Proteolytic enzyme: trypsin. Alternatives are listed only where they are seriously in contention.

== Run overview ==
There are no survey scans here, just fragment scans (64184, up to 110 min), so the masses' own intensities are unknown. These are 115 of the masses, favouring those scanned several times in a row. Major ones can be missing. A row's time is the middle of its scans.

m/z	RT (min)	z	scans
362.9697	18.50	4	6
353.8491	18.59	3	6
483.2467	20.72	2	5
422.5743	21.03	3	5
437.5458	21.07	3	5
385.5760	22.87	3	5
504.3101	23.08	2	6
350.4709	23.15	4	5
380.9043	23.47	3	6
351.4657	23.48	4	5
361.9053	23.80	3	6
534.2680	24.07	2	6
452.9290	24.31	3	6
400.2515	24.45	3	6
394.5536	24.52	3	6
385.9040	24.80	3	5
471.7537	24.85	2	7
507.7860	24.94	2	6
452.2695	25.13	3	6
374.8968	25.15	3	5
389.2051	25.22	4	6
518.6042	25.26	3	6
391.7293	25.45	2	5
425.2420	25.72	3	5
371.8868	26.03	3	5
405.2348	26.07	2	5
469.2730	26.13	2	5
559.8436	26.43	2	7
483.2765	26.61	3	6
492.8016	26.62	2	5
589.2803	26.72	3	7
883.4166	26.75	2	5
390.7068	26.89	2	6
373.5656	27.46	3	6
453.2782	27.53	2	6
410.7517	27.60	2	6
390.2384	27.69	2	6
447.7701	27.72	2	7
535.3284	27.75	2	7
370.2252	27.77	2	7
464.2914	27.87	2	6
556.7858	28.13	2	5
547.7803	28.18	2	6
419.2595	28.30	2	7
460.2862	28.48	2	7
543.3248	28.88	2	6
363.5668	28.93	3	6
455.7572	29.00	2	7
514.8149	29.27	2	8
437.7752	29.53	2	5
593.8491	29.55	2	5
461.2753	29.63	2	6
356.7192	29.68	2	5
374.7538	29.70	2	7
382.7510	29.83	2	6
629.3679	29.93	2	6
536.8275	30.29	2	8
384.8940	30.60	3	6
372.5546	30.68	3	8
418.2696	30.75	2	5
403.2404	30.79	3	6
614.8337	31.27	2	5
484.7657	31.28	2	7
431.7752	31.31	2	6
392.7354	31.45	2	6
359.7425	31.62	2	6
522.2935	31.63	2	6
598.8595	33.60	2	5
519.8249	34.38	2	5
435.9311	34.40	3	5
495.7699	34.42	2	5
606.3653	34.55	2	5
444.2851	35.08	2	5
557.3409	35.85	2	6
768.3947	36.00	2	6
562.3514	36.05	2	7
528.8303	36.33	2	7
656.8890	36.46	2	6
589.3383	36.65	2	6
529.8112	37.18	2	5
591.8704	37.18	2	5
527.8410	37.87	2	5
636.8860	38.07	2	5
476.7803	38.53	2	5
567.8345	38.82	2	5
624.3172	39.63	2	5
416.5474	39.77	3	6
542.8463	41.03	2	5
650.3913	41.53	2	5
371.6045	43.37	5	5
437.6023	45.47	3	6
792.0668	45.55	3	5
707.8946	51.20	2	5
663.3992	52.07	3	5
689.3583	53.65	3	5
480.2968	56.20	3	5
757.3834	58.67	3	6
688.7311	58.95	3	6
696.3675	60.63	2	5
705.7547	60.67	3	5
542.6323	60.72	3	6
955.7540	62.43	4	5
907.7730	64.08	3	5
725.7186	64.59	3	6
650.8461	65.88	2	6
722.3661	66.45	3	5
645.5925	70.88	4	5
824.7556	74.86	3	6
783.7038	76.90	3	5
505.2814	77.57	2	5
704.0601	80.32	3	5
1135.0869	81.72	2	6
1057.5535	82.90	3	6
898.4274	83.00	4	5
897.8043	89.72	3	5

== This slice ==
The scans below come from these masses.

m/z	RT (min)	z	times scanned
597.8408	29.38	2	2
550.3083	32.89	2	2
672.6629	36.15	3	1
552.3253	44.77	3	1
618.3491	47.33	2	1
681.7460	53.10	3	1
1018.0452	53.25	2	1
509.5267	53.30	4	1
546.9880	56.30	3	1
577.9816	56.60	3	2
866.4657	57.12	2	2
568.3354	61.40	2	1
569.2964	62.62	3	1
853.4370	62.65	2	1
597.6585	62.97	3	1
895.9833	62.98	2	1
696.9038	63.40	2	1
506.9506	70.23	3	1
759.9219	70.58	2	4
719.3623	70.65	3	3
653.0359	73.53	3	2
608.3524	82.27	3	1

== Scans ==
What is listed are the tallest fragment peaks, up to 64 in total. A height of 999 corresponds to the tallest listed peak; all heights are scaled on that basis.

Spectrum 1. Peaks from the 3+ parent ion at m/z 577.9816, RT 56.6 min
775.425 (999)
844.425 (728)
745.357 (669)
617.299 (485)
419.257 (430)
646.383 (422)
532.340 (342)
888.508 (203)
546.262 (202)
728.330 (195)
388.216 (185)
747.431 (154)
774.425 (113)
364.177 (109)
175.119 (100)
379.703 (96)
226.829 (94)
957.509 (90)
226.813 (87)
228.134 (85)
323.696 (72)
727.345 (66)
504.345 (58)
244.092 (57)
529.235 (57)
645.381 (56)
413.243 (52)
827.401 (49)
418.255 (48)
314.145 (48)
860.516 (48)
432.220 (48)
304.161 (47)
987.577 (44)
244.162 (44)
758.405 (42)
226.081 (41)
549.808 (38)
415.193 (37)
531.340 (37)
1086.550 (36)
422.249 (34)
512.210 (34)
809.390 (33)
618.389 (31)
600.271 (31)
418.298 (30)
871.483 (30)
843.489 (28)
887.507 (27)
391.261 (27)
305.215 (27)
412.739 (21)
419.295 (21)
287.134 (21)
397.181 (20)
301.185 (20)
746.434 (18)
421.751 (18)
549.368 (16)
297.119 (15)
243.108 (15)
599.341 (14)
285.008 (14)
Sequences that fit:
#1 [TMTpro]-NLNEIVQANQER, probability 0.99
Labelled peaks:
mz,ion
175.119,y1
226.081,int NE-H2O
228.134,int LN
243.108,int NQ
244.092,int NE
287.134,y2-NH3
304.161,y2
305.215,tag ion
314.145,int QAN
364.177,y6-H2O++
391.261,a1
415.193,y3-NH3
419.257,b1
432.220,y3
504.345,a2
529.235,y4-NH3
532.340,b2
546.262,y4
600.271,y5-NH3
617.299,y5
618.389,a3
646.383,b3
727.345,y6-H2O
728.330,y6-NH3
745.357,y6
747.431,a4
758.405,b4-NH3
775.425,b4
827.401,y7-NH3
844.425,y7
860.516,a5
871.483,b5-NH3
888.508,b5
957.509,y8
987.577,b6
1086.550,y9

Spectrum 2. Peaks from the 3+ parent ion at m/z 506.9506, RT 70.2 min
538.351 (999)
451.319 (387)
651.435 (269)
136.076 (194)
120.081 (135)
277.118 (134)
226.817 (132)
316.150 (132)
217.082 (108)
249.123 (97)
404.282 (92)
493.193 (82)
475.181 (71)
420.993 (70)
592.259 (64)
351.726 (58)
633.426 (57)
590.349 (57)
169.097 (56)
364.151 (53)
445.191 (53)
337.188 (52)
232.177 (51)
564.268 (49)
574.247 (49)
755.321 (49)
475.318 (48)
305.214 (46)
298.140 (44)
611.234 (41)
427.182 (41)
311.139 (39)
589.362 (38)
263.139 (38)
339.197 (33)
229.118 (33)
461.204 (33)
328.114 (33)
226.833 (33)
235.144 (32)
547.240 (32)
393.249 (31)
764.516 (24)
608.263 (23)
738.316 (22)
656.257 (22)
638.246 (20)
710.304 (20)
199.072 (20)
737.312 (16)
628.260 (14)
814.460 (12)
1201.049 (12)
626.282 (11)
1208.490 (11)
Sequences that fit:
#1 FESEVYILSK[TMTpro], probability 0.99
Labelled peaks:
mz,ion
120.081,imm(F)
136.076,imm(Y)
199.072,int ES-H2O
217.082,int ES
229.118,int EV
235.144,int VY-CO
249.123,a2
263.139,int VY
277.118,b2
298.140,int SEV-H2O
305.214,tag ion
316.150,int SEV
364.151,b3
445.191,int ESEV
451.319,y1
475.181,b4-H2O
493.193,b4
538.351,y2
564.268,a5
574.247,b5-H2O
592.259,b5
633.426,y3-H2O
651.435,y3
737.312,b6-H2O
755.321,b6
764.516,y4

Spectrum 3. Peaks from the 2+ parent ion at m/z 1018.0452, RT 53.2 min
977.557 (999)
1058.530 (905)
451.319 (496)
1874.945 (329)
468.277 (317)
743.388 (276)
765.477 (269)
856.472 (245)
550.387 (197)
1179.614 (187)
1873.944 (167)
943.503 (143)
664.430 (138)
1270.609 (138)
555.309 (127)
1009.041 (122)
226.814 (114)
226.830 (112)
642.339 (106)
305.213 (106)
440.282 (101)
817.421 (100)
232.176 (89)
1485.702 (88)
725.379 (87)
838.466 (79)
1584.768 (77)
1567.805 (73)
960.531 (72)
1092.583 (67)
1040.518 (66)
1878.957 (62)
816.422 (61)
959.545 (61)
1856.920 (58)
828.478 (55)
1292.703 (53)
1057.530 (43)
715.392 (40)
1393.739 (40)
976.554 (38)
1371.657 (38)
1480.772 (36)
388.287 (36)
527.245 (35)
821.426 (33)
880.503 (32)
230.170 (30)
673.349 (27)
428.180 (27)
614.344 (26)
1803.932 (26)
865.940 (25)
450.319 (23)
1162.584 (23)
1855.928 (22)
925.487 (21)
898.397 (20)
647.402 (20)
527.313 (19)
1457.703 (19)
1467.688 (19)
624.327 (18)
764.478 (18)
Sequences that fit:
#1 [TMTpro]-YSSTISDPDTNVK[TMTpro], probability 0.99
Labelled peaks:
mz,ion
305.213,tag ion
428.180,int PDTN
440.282,a1
451.319,y1
468.277,b1
527.245,int PDTNV
527.313,a2
550.387,y2
555.309,b2
614.344,a3
624.327,b3-H2O
642.339,b3
647.402,y3-NH3
664.430,y3
715.392,a4
725.379,b4-H2O
743.388,b4
765.477,y4
828.478,a5
838.466,b5-H2O
856.472,b5
880.503,y5
925.487,b6-H2O
943.503,b6
959.545,y6-H2O
960.531,y6-NH3
977.557,y6
1009.041,prec-H2O++
1040.518,b7-H2O
1058.530,b7
1092.583,y7
1162.584,y8-NH3
1179.614,y8
1270.609,b9
1292.703,y9
1371.657,b10
1393.739,y10
1457.703,a11
1467.688,b11-H2O
1480.772,y11
1485.702,b11
1567.805,y12
1584.768,b12

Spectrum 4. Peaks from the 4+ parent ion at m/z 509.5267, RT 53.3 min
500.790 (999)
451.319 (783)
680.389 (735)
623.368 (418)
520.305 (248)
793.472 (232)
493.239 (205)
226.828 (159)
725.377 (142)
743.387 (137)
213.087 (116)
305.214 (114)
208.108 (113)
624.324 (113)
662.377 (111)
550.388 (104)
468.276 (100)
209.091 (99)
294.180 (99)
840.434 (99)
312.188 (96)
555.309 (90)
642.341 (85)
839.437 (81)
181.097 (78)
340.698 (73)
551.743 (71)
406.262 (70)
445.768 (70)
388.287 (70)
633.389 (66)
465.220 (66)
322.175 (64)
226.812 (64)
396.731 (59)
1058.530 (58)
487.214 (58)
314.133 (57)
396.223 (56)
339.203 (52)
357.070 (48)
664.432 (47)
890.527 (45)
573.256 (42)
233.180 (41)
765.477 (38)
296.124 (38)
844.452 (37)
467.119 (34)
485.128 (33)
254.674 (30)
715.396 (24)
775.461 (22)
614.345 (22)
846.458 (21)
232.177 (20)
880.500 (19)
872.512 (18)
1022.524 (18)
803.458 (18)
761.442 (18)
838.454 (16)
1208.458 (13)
Same neutral mass as scan 3, in a different charge state and at about the same time. Recurring here: scan 3's b3, b4, b7, y1, y2, y3, y4 and y5.
Sequences that fit:
#1 [TMTpro]-YSSTISDPDTNVK[TMTpro], probability 0.99
Labelled peaks:
mz,ion
296.124,int PDT-H2O
305.214,tag ion
314.133,int PDT
451.319,y1
468.276,b1
550.388,y2
555.309,b2
614.345,a3
624.324,b3-H2O
642.341,b3
664.432,y3
715.396,a4
725.377,b4-H2O
743.387,b4
765.477,y4
838.454,b5-H2O
880.500,y5
1058.530,b7

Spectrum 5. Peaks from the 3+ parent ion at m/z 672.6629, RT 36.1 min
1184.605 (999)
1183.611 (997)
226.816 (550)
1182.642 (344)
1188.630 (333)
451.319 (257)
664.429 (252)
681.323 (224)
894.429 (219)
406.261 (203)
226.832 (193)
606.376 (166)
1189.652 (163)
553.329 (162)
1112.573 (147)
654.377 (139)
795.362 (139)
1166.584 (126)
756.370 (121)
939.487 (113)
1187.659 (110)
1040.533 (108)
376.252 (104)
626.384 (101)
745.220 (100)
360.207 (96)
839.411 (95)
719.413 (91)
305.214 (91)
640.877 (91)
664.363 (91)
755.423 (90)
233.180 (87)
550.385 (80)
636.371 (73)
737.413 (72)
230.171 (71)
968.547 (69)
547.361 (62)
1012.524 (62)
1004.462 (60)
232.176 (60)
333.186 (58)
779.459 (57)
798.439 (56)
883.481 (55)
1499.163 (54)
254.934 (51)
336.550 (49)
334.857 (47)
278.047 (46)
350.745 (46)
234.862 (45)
Sequences that fit:
#1 [TMTpro]-TFTTQETM[Oxidation]TNAHSAR, probability 0.90
Labelled peaks:
mz,ion
305.214,tag ion
333.186,y3
406.261,b1
553.329,b2
626.384,a3
636.371,b3-H2O
654.377,b3
737.413,b4-H2O
755.423,b4
756.370,y7
839.411,y8-CH4SO
883.481,b5
1004.462,y9
1012.524,b6

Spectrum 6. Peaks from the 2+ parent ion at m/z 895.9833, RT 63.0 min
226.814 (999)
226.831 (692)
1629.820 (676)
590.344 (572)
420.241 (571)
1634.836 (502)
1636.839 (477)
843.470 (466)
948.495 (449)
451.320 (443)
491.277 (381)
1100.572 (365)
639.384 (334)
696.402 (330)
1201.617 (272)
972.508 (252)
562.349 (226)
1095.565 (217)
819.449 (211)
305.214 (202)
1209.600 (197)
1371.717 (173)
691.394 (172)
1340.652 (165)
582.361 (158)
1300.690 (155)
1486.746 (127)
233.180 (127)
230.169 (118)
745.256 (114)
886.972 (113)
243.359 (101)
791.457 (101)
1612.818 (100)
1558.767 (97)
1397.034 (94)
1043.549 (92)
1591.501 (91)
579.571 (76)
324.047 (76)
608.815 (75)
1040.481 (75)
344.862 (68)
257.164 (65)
Sequences that fit:
#1 [TMTpro]-DAVTGAEFGGMK[TMTpro], probability 0.99
Labelled peaks:
mz,ion
305.214,tag ion
420.241,b1
451.320,y1
491.277,b2
562.349,a3
582.361,y2
590.344,b3
639.384,y3
691.394,b4
696.402,y4
791.457,a6
819.449,b6
843.470,y5
886.972,prec-H2O++
948.495,b7
972.508,y6
1043.549,y7
1095.565,b8
1100.572,y8
1201.617,y9
1209.600,b10
1300.690,y10
1340.652,b11
1371.717,y11

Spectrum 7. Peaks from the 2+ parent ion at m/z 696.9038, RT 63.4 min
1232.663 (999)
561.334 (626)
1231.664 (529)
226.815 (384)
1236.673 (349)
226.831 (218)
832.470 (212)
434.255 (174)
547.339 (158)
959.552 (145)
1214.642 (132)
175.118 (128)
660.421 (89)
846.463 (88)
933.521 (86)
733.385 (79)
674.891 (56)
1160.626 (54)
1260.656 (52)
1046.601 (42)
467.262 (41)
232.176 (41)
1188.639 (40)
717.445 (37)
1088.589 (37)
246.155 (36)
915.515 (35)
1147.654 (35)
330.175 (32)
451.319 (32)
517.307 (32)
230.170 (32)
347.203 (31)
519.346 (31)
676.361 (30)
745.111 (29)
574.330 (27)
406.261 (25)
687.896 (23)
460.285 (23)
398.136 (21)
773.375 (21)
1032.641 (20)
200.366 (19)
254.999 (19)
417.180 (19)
Sequences that fit:
#1 [TMTpro]-ELIGDTLTAR, probability 0.99
Labelled peaks:
mz,ion
175.118,y1
246.155,y2
330.175,y3-NH3
347.203,y3
406.261,a1
434.255,b1
460.285,y4
519.346,a2
547.339,b2
561.334,y5
660.421,b3
676.361,y6
687.896,prec-H2O++
717.445,b4
733.385,y7
832.470,b5
846.463,y8
915.515,b6-H2O
933.521,b6
959.552,y9
1046.601,b7
1147.654,b8

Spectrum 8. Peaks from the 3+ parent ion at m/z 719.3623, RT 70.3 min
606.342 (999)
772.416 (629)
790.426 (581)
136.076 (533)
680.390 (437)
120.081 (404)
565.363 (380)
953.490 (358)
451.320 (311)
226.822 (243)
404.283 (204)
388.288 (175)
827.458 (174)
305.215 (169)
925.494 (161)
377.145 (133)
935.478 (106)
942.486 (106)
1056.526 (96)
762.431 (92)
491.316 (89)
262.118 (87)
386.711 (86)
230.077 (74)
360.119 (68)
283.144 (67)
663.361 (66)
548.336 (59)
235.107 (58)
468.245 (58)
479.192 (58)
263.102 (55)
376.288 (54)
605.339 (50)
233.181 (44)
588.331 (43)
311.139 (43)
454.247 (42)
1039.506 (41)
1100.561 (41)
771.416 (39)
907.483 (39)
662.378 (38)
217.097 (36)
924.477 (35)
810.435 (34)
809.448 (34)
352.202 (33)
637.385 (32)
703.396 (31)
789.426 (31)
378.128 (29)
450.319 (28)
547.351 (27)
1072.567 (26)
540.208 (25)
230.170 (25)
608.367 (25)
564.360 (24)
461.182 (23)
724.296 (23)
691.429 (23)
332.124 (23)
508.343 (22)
Sequences that fit:
#1 [TMTpro]-VSDPSYFNDFDNK[TMTpro], probability 0.99
Labelled peaks:
mz,ion
120.081,imm(F)
136.076,imm(Y)
230.077,int ND
235.107,int DF-CO
262.118,int FN
263.102,int DF
283.144,int YF-CO
305.215,tag ion
311.139,int YF
376.288,a1
377.145,int FND
378.128,int DFD
404.283,b1
451.320,y1
491.316,b2
540.208,int YFND
547.351,y2-H2O
548.336,y2-NH3
565.363,y2
588.331,b3-H2O
606.342,b3
662.378,y3-H2O
663.361,y3-NH3
680.390,y3
703.396,b4
724.296,int PSYFND
762.431,a5
772.416,b5-H2O
790.426,b5
809.448,y4-H2O
810.435,y4-NH3
827.458,y4
924.477,y5-H2O
925.494,a6
935.478,b6-H2O
942.486,y5
953.490,b6
1039.506,y6-NH3
1056.526,y6
1072.567,a7
1100.561,b7

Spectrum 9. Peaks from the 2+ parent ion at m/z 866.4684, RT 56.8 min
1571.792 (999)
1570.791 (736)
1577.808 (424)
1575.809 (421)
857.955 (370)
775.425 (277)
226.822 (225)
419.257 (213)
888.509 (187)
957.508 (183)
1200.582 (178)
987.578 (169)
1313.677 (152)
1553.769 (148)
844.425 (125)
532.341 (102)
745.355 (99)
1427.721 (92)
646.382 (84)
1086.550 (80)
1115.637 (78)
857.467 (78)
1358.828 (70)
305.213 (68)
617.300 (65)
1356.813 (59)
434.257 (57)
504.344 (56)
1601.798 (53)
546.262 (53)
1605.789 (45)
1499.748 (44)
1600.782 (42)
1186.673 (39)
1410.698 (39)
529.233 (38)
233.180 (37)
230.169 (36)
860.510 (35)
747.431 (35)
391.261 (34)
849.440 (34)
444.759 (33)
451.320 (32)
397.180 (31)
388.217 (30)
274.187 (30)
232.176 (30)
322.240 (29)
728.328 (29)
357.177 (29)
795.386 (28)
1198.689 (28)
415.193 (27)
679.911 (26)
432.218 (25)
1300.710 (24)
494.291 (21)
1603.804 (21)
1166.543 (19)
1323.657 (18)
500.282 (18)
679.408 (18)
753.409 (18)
Same neutral mass as scan 1, in a different charge state and at about the same time. The peaks in common include scan 1's b6, y3, y4, y5, y6, y7, y8 and y9.
Sequences that fit:
#1 [TMTpro]-NLNEIVQANQER, probability 0.99
Labelled peaks:
mz,ion
305.213,tag ion
357.177,int LNE
391.261,a1
415.193,y3-NH3
419.257,b1
432.218,y3
504.344,a2
529.233,y4-NH3
532.341,b2
546.262,y4
617.300,y5
646.382,b3
728.328,y6-NH3
745.355,y6
747.431,a4
775.425,b4
844.425,y7
857.467,prec-H2O++
857.955,prec-NH3++
860.510,a5
888.509,b5
957.508,y8
987.578,b6
1086.550,y9
1115.637,b7
1186.673,b8
1300.710,b9
1313.677,y11

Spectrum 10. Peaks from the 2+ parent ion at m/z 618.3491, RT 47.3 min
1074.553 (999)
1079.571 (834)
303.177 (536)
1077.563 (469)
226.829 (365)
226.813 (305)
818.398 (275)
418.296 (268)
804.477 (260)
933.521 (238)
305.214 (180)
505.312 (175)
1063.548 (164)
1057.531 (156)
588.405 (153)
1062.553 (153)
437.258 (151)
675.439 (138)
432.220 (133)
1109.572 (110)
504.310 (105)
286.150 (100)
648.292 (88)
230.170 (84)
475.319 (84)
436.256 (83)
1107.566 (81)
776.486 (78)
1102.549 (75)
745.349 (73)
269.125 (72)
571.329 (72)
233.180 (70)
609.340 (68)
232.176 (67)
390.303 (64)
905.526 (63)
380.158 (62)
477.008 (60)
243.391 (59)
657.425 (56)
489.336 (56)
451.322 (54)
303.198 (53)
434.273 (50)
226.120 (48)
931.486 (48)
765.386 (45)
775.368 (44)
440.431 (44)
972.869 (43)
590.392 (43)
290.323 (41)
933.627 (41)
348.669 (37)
Sequences that fit:
#1 [TMTpro]-LGLSEEQR, probability 0.99
Labelled peaks:
mz,ion
286.150,y2-NH3
303.177,y2
305.214,tag ion
390.303,a1
418.296,b1
432.220,y3
475.319,b2
588.405,b3
609.340,prec-H2O++
648.292,y5
657.425,b4-H2O
675.439,b4
776.486,a5
804.477,b5
818.398,y7
905.526,a6
933.521,b6

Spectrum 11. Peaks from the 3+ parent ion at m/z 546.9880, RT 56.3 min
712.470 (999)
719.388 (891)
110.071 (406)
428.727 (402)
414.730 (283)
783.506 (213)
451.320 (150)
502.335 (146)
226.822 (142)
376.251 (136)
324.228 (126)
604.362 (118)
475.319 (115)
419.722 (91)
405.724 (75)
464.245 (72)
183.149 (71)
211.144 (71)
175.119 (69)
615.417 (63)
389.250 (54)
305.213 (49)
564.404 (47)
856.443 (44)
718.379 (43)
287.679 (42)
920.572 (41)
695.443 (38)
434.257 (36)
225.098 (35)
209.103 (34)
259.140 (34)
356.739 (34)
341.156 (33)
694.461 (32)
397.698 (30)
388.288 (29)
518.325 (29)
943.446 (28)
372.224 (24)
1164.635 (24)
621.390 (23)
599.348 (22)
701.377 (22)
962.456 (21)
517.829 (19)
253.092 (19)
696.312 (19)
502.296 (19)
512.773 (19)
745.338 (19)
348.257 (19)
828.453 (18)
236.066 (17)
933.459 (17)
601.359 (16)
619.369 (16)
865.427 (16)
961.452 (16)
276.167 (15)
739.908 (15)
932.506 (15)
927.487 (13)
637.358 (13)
Sequences that fit:
#1 [TMTpro]-AVEDHAPILITR, probability 0.99
Labelled peaks:
mz,ion
110.071,imm(H)
175.119,y1
183.149,int PI-CO
209.103,int HA
211.144,int PI
225.098,int DH-CO
253.092,int DH
259.140,y2-NH3
276.167,y2
305.213,tag ion
324.228,int PIL
348.257,a1
356.739,y6++
372.224,y3-NH3
376.251,b1
389.250,y3
419.722,b5-H2O++
428.727,b5++
464.245,b6++
475.319,b2
502.335,y4
512.773,b7++
604.362,b3
615.417,y5
694.461,y6-H2O
695.443,y6-NH3
701.377,b4-H2O
712.470,y6
719.388,b4
783.506,y7
828.453,a5
856.443,b5
920.572,y8
927.487,b6
1164.635,y10

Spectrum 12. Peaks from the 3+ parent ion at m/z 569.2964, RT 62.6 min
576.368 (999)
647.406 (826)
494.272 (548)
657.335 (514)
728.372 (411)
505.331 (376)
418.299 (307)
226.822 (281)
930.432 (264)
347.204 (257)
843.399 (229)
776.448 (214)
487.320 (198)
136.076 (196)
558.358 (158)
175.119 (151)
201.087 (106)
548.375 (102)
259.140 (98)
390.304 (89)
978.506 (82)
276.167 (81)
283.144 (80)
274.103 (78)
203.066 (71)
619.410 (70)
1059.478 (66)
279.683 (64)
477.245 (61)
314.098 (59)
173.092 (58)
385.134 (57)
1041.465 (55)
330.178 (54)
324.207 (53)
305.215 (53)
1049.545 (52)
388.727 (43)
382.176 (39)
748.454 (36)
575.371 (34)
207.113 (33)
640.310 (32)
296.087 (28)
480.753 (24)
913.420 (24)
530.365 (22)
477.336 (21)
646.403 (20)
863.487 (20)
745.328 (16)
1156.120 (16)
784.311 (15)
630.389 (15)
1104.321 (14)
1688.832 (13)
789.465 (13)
Sequences that fit:
#1 [TMTpro]-ISAAESDAYFATR, probability 0.99
Labelled peaks:
mz,ion
136.076,imm(Y)
173.092,int AT
175.119,y1
201.087,int AE
203.066,int SD
259.140,y2-NH3
274.103,int SDA
276.167,y2
305.215,tag ion
330.178,y3-NH3
347.204,y3
382.176,int AYF
390.304,a1
418.299,b1
477.245,y4-NH3
477.336,a2
487.320,b2-H2O
494.272,y4
505.331,b2
548.375,a3
558.358,b3-H2O
576.368,b3
619.410,a4
640.310,y5-NH3
647.406,b4
657.335,y5
728.372,y6
748.454,a5
776.448,b5
843.399,y7
863.487,b6
930.432,y8
978.506,b7
1041.465,y9-H2O
1049.545,b8
1059.478,y9

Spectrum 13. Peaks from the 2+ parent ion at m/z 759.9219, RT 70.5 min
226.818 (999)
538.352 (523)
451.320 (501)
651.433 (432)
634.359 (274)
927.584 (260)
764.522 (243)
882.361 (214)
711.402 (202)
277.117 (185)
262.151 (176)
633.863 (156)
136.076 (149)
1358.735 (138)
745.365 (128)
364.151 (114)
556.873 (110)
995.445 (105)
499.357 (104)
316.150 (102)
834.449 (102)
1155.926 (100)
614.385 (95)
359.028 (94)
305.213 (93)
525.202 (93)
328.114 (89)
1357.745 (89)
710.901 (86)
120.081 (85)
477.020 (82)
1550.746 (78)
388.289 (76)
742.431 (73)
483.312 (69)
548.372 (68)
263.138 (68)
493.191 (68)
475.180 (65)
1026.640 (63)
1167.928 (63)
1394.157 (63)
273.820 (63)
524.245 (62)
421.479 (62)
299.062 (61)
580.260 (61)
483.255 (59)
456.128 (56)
Same neutral mass as scan 2, in a different charge state and at about the same time. The peaks in common include that scan's b2, b3, b4, y1, y2, y3 and y4.
Sequences that fit:
#1 FESEVYILSK[TMTpro], probability 0.99
Labelled peaks:
mz,ion
120.081,imm(F)
136.076,imm(Y)
277.117,b2
305.213,tag ion
316.150,int SEV
364.151,b3
451.320,y1
475.180,b4-H2O
493.191,b4
538.352,y2
651.433,y3
764.522,y4
927.584,y5
1026.640,y6

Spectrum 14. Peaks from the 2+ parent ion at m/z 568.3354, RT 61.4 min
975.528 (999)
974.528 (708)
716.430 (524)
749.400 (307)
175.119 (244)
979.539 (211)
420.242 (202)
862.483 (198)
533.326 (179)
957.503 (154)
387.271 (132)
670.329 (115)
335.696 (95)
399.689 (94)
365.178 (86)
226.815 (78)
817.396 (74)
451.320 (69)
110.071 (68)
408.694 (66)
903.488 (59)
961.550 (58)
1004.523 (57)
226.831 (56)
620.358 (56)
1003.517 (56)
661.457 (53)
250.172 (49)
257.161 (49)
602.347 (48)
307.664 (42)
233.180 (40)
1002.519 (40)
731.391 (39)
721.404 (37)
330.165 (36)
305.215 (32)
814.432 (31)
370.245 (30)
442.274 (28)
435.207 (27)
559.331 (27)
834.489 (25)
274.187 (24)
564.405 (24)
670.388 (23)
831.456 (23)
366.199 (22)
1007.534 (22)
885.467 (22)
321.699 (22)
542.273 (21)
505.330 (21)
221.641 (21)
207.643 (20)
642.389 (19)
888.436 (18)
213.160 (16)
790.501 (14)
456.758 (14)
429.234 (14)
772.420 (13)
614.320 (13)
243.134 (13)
Sequences that fit:
#1 [TMTpro]-DISELVR, probability 0.98
Labelled peaks:
mz,ion
175.119,y1
257.161,y2-NH3
274.187,y2
305.215,tag ion
330.165,int ISE
370.245,y3-NH3
387.271,y3
420.242,b1
429.234,int SELV
505.330,a2
533.326,b2
559.331,prec-H2O++
602.347,b3-H2O
620.358,b3
716.430,y6
721.404,a4
731.391,b4-H2O
749.400,b4
834.489,a5
862.483,b5
961.550,b6
Likely co-fragmented peptide: [TMTpro]-HGDDSAFGAYFGR (3+, m/z 568.61): y4 542.273, b3 614.320, y6 670.329, y7 817.396, y8 888.436

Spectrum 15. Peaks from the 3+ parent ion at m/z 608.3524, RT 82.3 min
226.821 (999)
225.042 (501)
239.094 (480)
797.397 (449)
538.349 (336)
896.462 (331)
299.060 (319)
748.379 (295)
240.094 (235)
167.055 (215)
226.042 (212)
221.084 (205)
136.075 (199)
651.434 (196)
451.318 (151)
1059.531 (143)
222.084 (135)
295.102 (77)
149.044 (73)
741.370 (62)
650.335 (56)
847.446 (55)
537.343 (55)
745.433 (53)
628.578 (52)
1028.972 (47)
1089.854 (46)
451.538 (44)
Against scan 2, the neutral mass is about 304.21 Da heavier. The peaks in common include scan 2's y1, y2 and y3. Shifted by that mass: scan 2's b4 to 797.397, b5 to 896.462, b6 to 1059.531.
Sequences that fit:
#1 [TMTpro]-FESEVYILSK[TMTpro], probability 0.99
Labelled peaks:
mz,ion
136.075,imm(Y)
451.318,y1
538.349,y2
651.434,y3
797.397,b4
896.462,b5
1059.531,b6

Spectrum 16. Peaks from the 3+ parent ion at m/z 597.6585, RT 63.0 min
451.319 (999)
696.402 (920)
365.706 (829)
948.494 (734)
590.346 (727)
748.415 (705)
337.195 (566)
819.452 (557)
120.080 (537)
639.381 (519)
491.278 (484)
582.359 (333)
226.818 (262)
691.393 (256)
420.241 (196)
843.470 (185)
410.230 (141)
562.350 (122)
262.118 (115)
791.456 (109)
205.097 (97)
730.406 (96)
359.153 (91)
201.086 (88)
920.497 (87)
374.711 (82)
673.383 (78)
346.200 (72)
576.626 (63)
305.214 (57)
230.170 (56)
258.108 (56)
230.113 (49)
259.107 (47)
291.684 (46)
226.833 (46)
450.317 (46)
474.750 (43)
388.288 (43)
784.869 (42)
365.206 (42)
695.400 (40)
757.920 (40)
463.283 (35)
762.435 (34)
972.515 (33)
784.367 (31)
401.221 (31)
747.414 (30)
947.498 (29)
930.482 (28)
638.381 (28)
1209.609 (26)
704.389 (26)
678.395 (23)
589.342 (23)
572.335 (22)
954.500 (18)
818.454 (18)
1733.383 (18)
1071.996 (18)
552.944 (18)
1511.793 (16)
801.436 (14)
Same neutral mass as scan 6, in a different charge state and at about the same time. The peaks in common include scan 6's b7, b10, y1, y2, y3, y4, y5 and y6.
Sequences that fit:
#1 [TMTpro]-DAVTGAEFGGMK[TMTpro], probability 0.99
Labelled peaks:
mz,ion
120.080,imm(F)
201.086,int AE
205.097,int FG
230.113,int TGA
258.108,int GAE
262.118,int FGG
291.684,y2++
305.214,tag ion
359.153,int TGAE
420.241,b1
451.319,y1
463.283,a2
491.278,b2
562.350,a3
572.335,b3-H2O
582.359,y2
590.346,b3
639.381,y3
673.383,b4-H2O
678.395,y4-H2O
691.393,b4
696.402,y4
730.406,b5-H2O
748.415,b5
791.456,a6
801.436,b6-H2O
819.452,b6
843.470,y5
920.497,a7
930.482,b7-H2O
948.494,b7
954.500,y6-H2O
972.515,y6
1209.609,b10

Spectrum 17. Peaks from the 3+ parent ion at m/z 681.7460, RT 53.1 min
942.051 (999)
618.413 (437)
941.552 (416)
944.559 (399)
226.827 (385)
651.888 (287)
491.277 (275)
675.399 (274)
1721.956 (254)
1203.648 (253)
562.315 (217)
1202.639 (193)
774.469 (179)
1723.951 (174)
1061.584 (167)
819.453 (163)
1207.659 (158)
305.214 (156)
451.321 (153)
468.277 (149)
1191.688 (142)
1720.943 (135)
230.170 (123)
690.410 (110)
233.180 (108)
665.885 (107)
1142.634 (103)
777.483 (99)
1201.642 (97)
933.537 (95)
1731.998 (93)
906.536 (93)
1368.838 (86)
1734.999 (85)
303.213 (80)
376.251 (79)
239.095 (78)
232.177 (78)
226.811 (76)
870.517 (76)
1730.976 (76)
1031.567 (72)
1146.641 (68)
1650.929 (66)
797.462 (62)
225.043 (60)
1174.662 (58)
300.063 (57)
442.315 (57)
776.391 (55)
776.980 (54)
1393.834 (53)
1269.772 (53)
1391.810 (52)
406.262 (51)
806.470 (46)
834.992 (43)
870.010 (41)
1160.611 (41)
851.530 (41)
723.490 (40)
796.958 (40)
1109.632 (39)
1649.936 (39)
Sequences that fit:
#1 [TMTpro]-ADAIVQEEK[TMTpro]K[TMTpro], probability 0.99
Labelled peaks:
mz,ion
305.214,tag ion
376.251,b1
442.315,y2++
451.321,y1
491.277,b2
562.315,b3
675.399,b4
774.469,b5
776.980,y8++
777.483,y8++ 13C
796.958,b9++
797.462,b9++ 13C
1031.567,b7
1160.611,b8
1269.772,y5
1368.838,y6

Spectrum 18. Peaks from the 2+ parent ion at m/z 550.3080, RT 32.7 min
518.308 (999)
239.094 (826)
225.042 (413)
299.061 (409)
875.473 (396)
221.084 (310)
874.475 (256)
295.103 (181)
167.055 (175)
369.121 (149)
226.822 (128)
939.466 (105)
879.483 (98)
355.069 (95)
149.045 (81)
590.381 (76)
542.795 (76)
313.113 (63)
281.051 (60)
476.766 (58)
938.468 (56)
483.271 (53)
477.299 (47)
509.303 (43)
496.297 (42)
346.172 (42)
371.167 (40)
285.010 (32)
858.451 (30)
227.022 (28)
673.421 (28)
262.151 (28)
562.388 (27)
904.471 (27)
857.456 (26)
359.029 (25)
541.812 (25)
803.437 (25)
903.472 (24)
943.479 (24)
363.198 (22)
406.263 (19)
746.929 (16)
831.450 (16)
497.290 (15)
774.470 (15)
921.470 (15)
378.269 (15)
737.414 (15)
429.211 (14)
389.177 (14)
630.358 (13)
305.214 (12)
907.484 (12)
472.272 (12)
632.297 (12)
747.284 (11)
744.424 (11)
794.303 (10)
Sequences that fit:
#1 [TMTpro]-TALM[Oxidation]TSR, probability 0.90
Labelled peaks:
mz,ion
262.151,y2
305.214,tag ion
346.172,y3-NH3
363.198,y3
378.269,a1
406.263,b1
477.299,b2
518.308,prec-CH4SO++
562.388,a3
590.381,b3
630.358,y6-CH4SO
673.421,b4-CH4SO
737.414,b4
774.470,b5-CH4SO
907.484,b6-H2O

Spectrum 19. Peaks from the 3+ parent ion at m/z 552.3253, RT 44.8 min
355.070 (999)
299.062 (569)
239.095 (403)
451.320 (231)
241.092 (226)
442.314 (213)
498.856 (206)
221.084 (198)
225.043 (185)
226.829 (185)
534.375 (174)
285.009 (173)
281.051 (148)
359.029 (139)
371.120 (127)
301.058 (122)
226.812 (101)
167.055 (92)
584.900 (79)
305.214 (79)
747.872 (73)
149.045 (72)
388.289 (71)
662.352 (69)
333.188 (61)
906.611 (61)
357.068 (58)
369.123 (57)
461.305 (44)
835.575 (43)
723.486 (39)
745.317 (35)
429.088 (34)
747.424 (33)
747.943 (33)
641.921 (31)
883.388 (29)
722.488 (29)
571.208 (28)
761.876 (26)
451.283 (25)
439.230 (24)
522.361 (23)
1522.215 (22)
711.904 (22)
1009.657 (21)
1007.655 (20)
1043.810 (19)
Sequences that fit:
#1 [Acetyl]-TDNNTALK[TMTpro]K[TMTpro], probability 0.99
Labelled peaks:
mz,ion
305.214,tag ion
442.314,y2++
451.320,y1
498.856,y3++
534.375,y4++
584.900,y5++
641.921,y6++
747.943,y8-NH3++

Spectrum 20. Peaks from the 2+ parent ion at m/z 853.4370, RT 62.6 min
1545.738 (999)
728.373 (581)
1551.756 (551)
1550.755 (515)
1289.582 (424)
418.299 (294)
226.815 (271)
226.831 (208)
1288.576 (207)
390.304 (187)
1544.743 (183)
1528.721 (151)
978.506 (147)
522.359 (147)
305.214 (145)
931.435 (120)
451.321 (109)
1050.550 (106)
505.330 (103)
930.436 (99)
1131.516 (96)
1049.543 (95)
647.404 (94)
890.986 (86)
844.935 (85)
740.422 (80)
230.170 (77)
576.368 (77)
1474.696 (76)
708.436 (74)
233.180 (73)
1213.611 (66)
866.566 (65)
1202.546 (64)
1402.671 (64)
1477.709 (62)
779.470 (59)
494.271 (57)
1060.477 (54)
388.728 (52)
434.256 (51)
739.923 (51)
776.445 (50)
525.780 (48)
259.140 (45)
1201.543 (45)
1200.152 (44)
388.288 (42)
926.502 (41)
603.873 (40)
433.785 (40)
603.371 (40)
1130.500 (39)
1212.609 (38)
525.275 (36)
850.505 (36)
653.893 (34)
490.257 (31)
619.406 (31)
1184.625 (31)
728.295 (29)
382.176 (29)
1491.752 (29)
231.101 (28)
The same neutral mass as scan 12, at another charge and at about the same time. The peaks in common include that scan's b3, b4, b5, b7, b8, y4, y6 and y8.
Sequences that fit:
#1 [TMTpro]-ISAAESDAYFATR, probability 0.99
Labelled peaks:
mz,ion
259.140,y2-NH3
305.214,tag ion
382.176,int AYF
390.304,a1
418.299,b1
494.271,y4
505.330,b2
576.368,b3
619.406,a4
647.404,b4
728.373,y6
776.445,b5
844.935,prec-NH3++
930.436,y8
978.506,b7
1049.543,b8
1050.550,b8 13C
1130.500,y10
1201.543,y11
1202.546,y11 13C
1212.609,b9
1288.576,y12

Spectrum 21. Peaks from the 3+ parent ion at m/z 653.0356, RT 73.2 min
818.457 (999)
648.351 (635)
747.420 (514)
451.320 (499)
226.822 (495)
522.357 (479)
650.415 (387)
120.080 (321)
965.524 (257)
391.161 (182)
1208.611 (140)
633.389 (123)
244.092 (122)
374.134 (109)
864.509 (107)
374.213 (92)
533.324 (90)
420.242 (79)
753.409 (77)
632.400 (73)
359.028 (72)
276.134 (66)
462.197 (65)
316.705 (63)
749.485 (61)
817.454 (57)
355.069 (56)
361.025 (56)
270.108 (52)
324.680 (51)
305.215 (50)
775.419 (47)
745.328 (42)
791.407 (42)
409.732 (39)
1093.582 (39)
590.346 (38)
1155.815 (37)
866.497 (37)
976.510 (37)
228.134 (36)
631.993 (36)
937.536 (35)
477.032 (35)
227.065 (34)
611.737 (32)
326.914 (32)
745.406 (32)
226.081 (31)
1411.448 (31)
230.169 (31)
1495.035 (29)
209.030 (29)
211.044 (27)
Sequences that fit:
#1 [TMTpro]-DIDVAFQDVQAK[TMTpro], probability 0.99
Labelled peaks:
mz,ion
120.080,imm(F)
228.134,int VQ
244.092,int QD
276.134,int FQ
305.215,tag ion
391.161,int FQD
420.242,b1
451.320,y1
462.197,int AFQD
522.357,y2
533.324,b2
632.400,y3-H2O
633.389,y3-NH3
648.351,b3
650.415,y3
747.420,b4
749.485,y4
818.457,b5
864.509,y5
937.536,a6
965.524,b6
1093.582,b7
1208.611,b8

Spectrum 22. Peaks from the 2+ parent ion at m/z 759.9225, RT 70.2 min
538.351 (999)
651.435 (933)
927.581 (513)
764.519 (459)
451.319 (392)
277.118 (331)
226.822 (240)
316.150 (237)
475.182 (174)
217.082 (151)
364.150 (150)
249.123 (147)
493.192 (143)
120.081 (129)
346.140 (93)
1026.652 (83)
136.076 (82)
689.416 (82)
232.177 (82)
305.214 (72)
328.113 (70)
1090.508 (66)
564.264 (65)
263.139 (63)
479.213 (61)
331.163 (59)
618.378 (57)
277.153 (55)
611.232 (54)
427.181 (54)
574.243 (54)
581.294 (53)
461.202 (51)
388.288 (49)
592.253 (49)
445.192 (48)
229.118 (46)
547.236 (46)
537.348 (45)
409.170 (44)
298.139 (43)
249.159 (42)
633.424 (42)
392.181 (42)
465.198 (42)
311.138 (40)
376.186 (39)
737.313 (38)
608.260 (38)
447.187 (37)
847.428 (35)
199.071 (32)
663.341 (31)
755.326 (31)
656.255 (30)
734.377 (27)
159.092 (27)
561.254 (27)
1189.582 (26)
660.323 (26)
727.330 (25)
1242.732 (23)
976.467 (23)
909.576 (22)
The same neutral mass as scan 2, at another charge and at about the same time. The peaks in common include that scan's b2, b3, b4, b6, y1, y2, y3 and y4.
Sequences that fit:
#1 FESEVYILSK[TMTpro], probability 0.99
Labelled peaks:
mz,ion
120.081,imm(F)
136.076,imm(Y)
199.071,int ES-H2O
217.082,int ES
229.118,int EV
249.123,a2
249.159,int YI-CO
263.139,int VY
277.118,b2
277.153,int YI
298.139,int SEV-H2O
305.214,tag ion
316.150,int SEV
346.140,b3-H2O
364.150,b3
392.181,int EVY
445.192,int ESEV
451.319,y1
465.198,a4
475.182,b4-H2O
479.213,int SEVY
493.192,b4
538.351,y2
633.424,y3-H2O
651.435,y3
727.330,a6
737.313,b6-H2O
755.326,b6
764.519,y4
909.576,y5-H2O
927.581,y5
1026.652,y6
1242.732,y8

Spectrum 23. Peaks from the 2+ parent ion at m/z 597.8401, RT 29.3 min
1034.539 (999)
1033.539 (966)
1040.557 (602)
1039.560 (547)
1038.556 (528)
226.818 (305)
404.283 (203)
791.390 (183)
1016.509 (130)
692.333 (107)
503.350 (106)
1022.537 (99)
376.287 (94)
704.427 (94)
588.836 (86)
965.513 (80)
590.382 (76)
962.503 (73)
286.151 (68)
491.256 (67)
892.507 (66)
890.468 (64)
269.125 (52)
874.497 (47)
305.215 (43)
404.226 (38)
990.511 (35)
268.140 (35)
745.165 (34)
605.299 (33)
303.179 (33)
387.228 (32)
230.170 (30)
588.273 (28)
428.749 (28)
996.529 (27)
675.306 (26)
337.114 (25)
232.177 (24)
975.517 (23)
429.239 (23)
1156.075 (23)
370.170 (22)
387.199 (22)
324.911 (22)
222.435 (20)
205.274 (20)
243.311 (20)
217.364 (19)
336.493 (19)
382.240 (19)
Sequences that fit:
#1 [TMTpro]-VVSNSTQR, probability 0.99
Labelled peaks:
mz,ion
286.151,y2-NH3
303.179,y2
305.215,tag ion
376.287,a1
387.199,y3-NH3
404.226,y3
404.283,b1
491.256,y4
503.350,b2
588.273,y5-NH3
588.836,prec-H2O++
590.382,b3
605.299,y5
675.306,y6-NH3
692.333,y6
704.427,b4
791.390,y7
874.497,b6-H2O
892.507,b6

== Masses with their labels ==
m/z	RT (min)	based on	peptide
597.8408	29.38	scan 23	[TMTpro]-VVSNSTQR
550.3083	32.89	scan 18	[TMTpro]-TALM[Oxidation]TSR
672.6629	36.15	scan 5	[TMTpro]-TFTTQETM[Oxidation]TNAHSAR
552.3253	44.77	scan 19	[Acetyl]-TDNNTALK[TMTpro]K[TMTpro]
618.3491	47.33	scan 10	[TMTpro]-LGLSEEQR
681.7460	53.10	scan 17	[TMTpro]-ADAIVQEEK[TMTpro]K[TMTpro]
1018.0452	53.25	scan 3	[TMTpro]-YSSTISDPDTNVK[TMTpro]
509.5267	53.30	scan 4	[TMTpro]-YSSTISDPDTNVK[TMTpro]
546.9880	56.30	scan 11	[TMTpro]-AVEDHAPILITR
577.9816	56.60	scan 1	[TMTpro]-NLNEIVQANQER
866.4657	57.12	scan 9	[TMTpro]-NLNEIVQANQER
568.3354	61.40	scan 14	[TMTpro]-DISELVR
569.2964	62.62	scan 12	[TMTpro]-ISAAESDAYFATR
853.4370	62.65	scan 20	[TMTpro]-ISAAESDAYFATR
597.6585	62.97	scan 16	[TMTpro]-DAVTGAEFGGMK[TMTpro]
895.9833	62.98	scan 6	[TMTpro]-DAVTGAEFGGMK[TMTpro]
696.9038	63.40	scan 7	[TMTpro]-ELIGDTLTAR
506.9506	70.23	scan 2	FESEVYILSK[TMTpro]
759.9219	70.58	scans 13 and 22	FESEVYILSK[TMTpro]
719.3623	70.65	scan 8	[TMTpro]-VSDPSYFNDFDNK[TMTpro]
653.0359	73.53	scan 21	[TMTpro]-DIDVAFQDVQAK[TMTpro]
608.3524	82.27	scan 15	[TMTpro]-FESEVYILSK[TMTpro]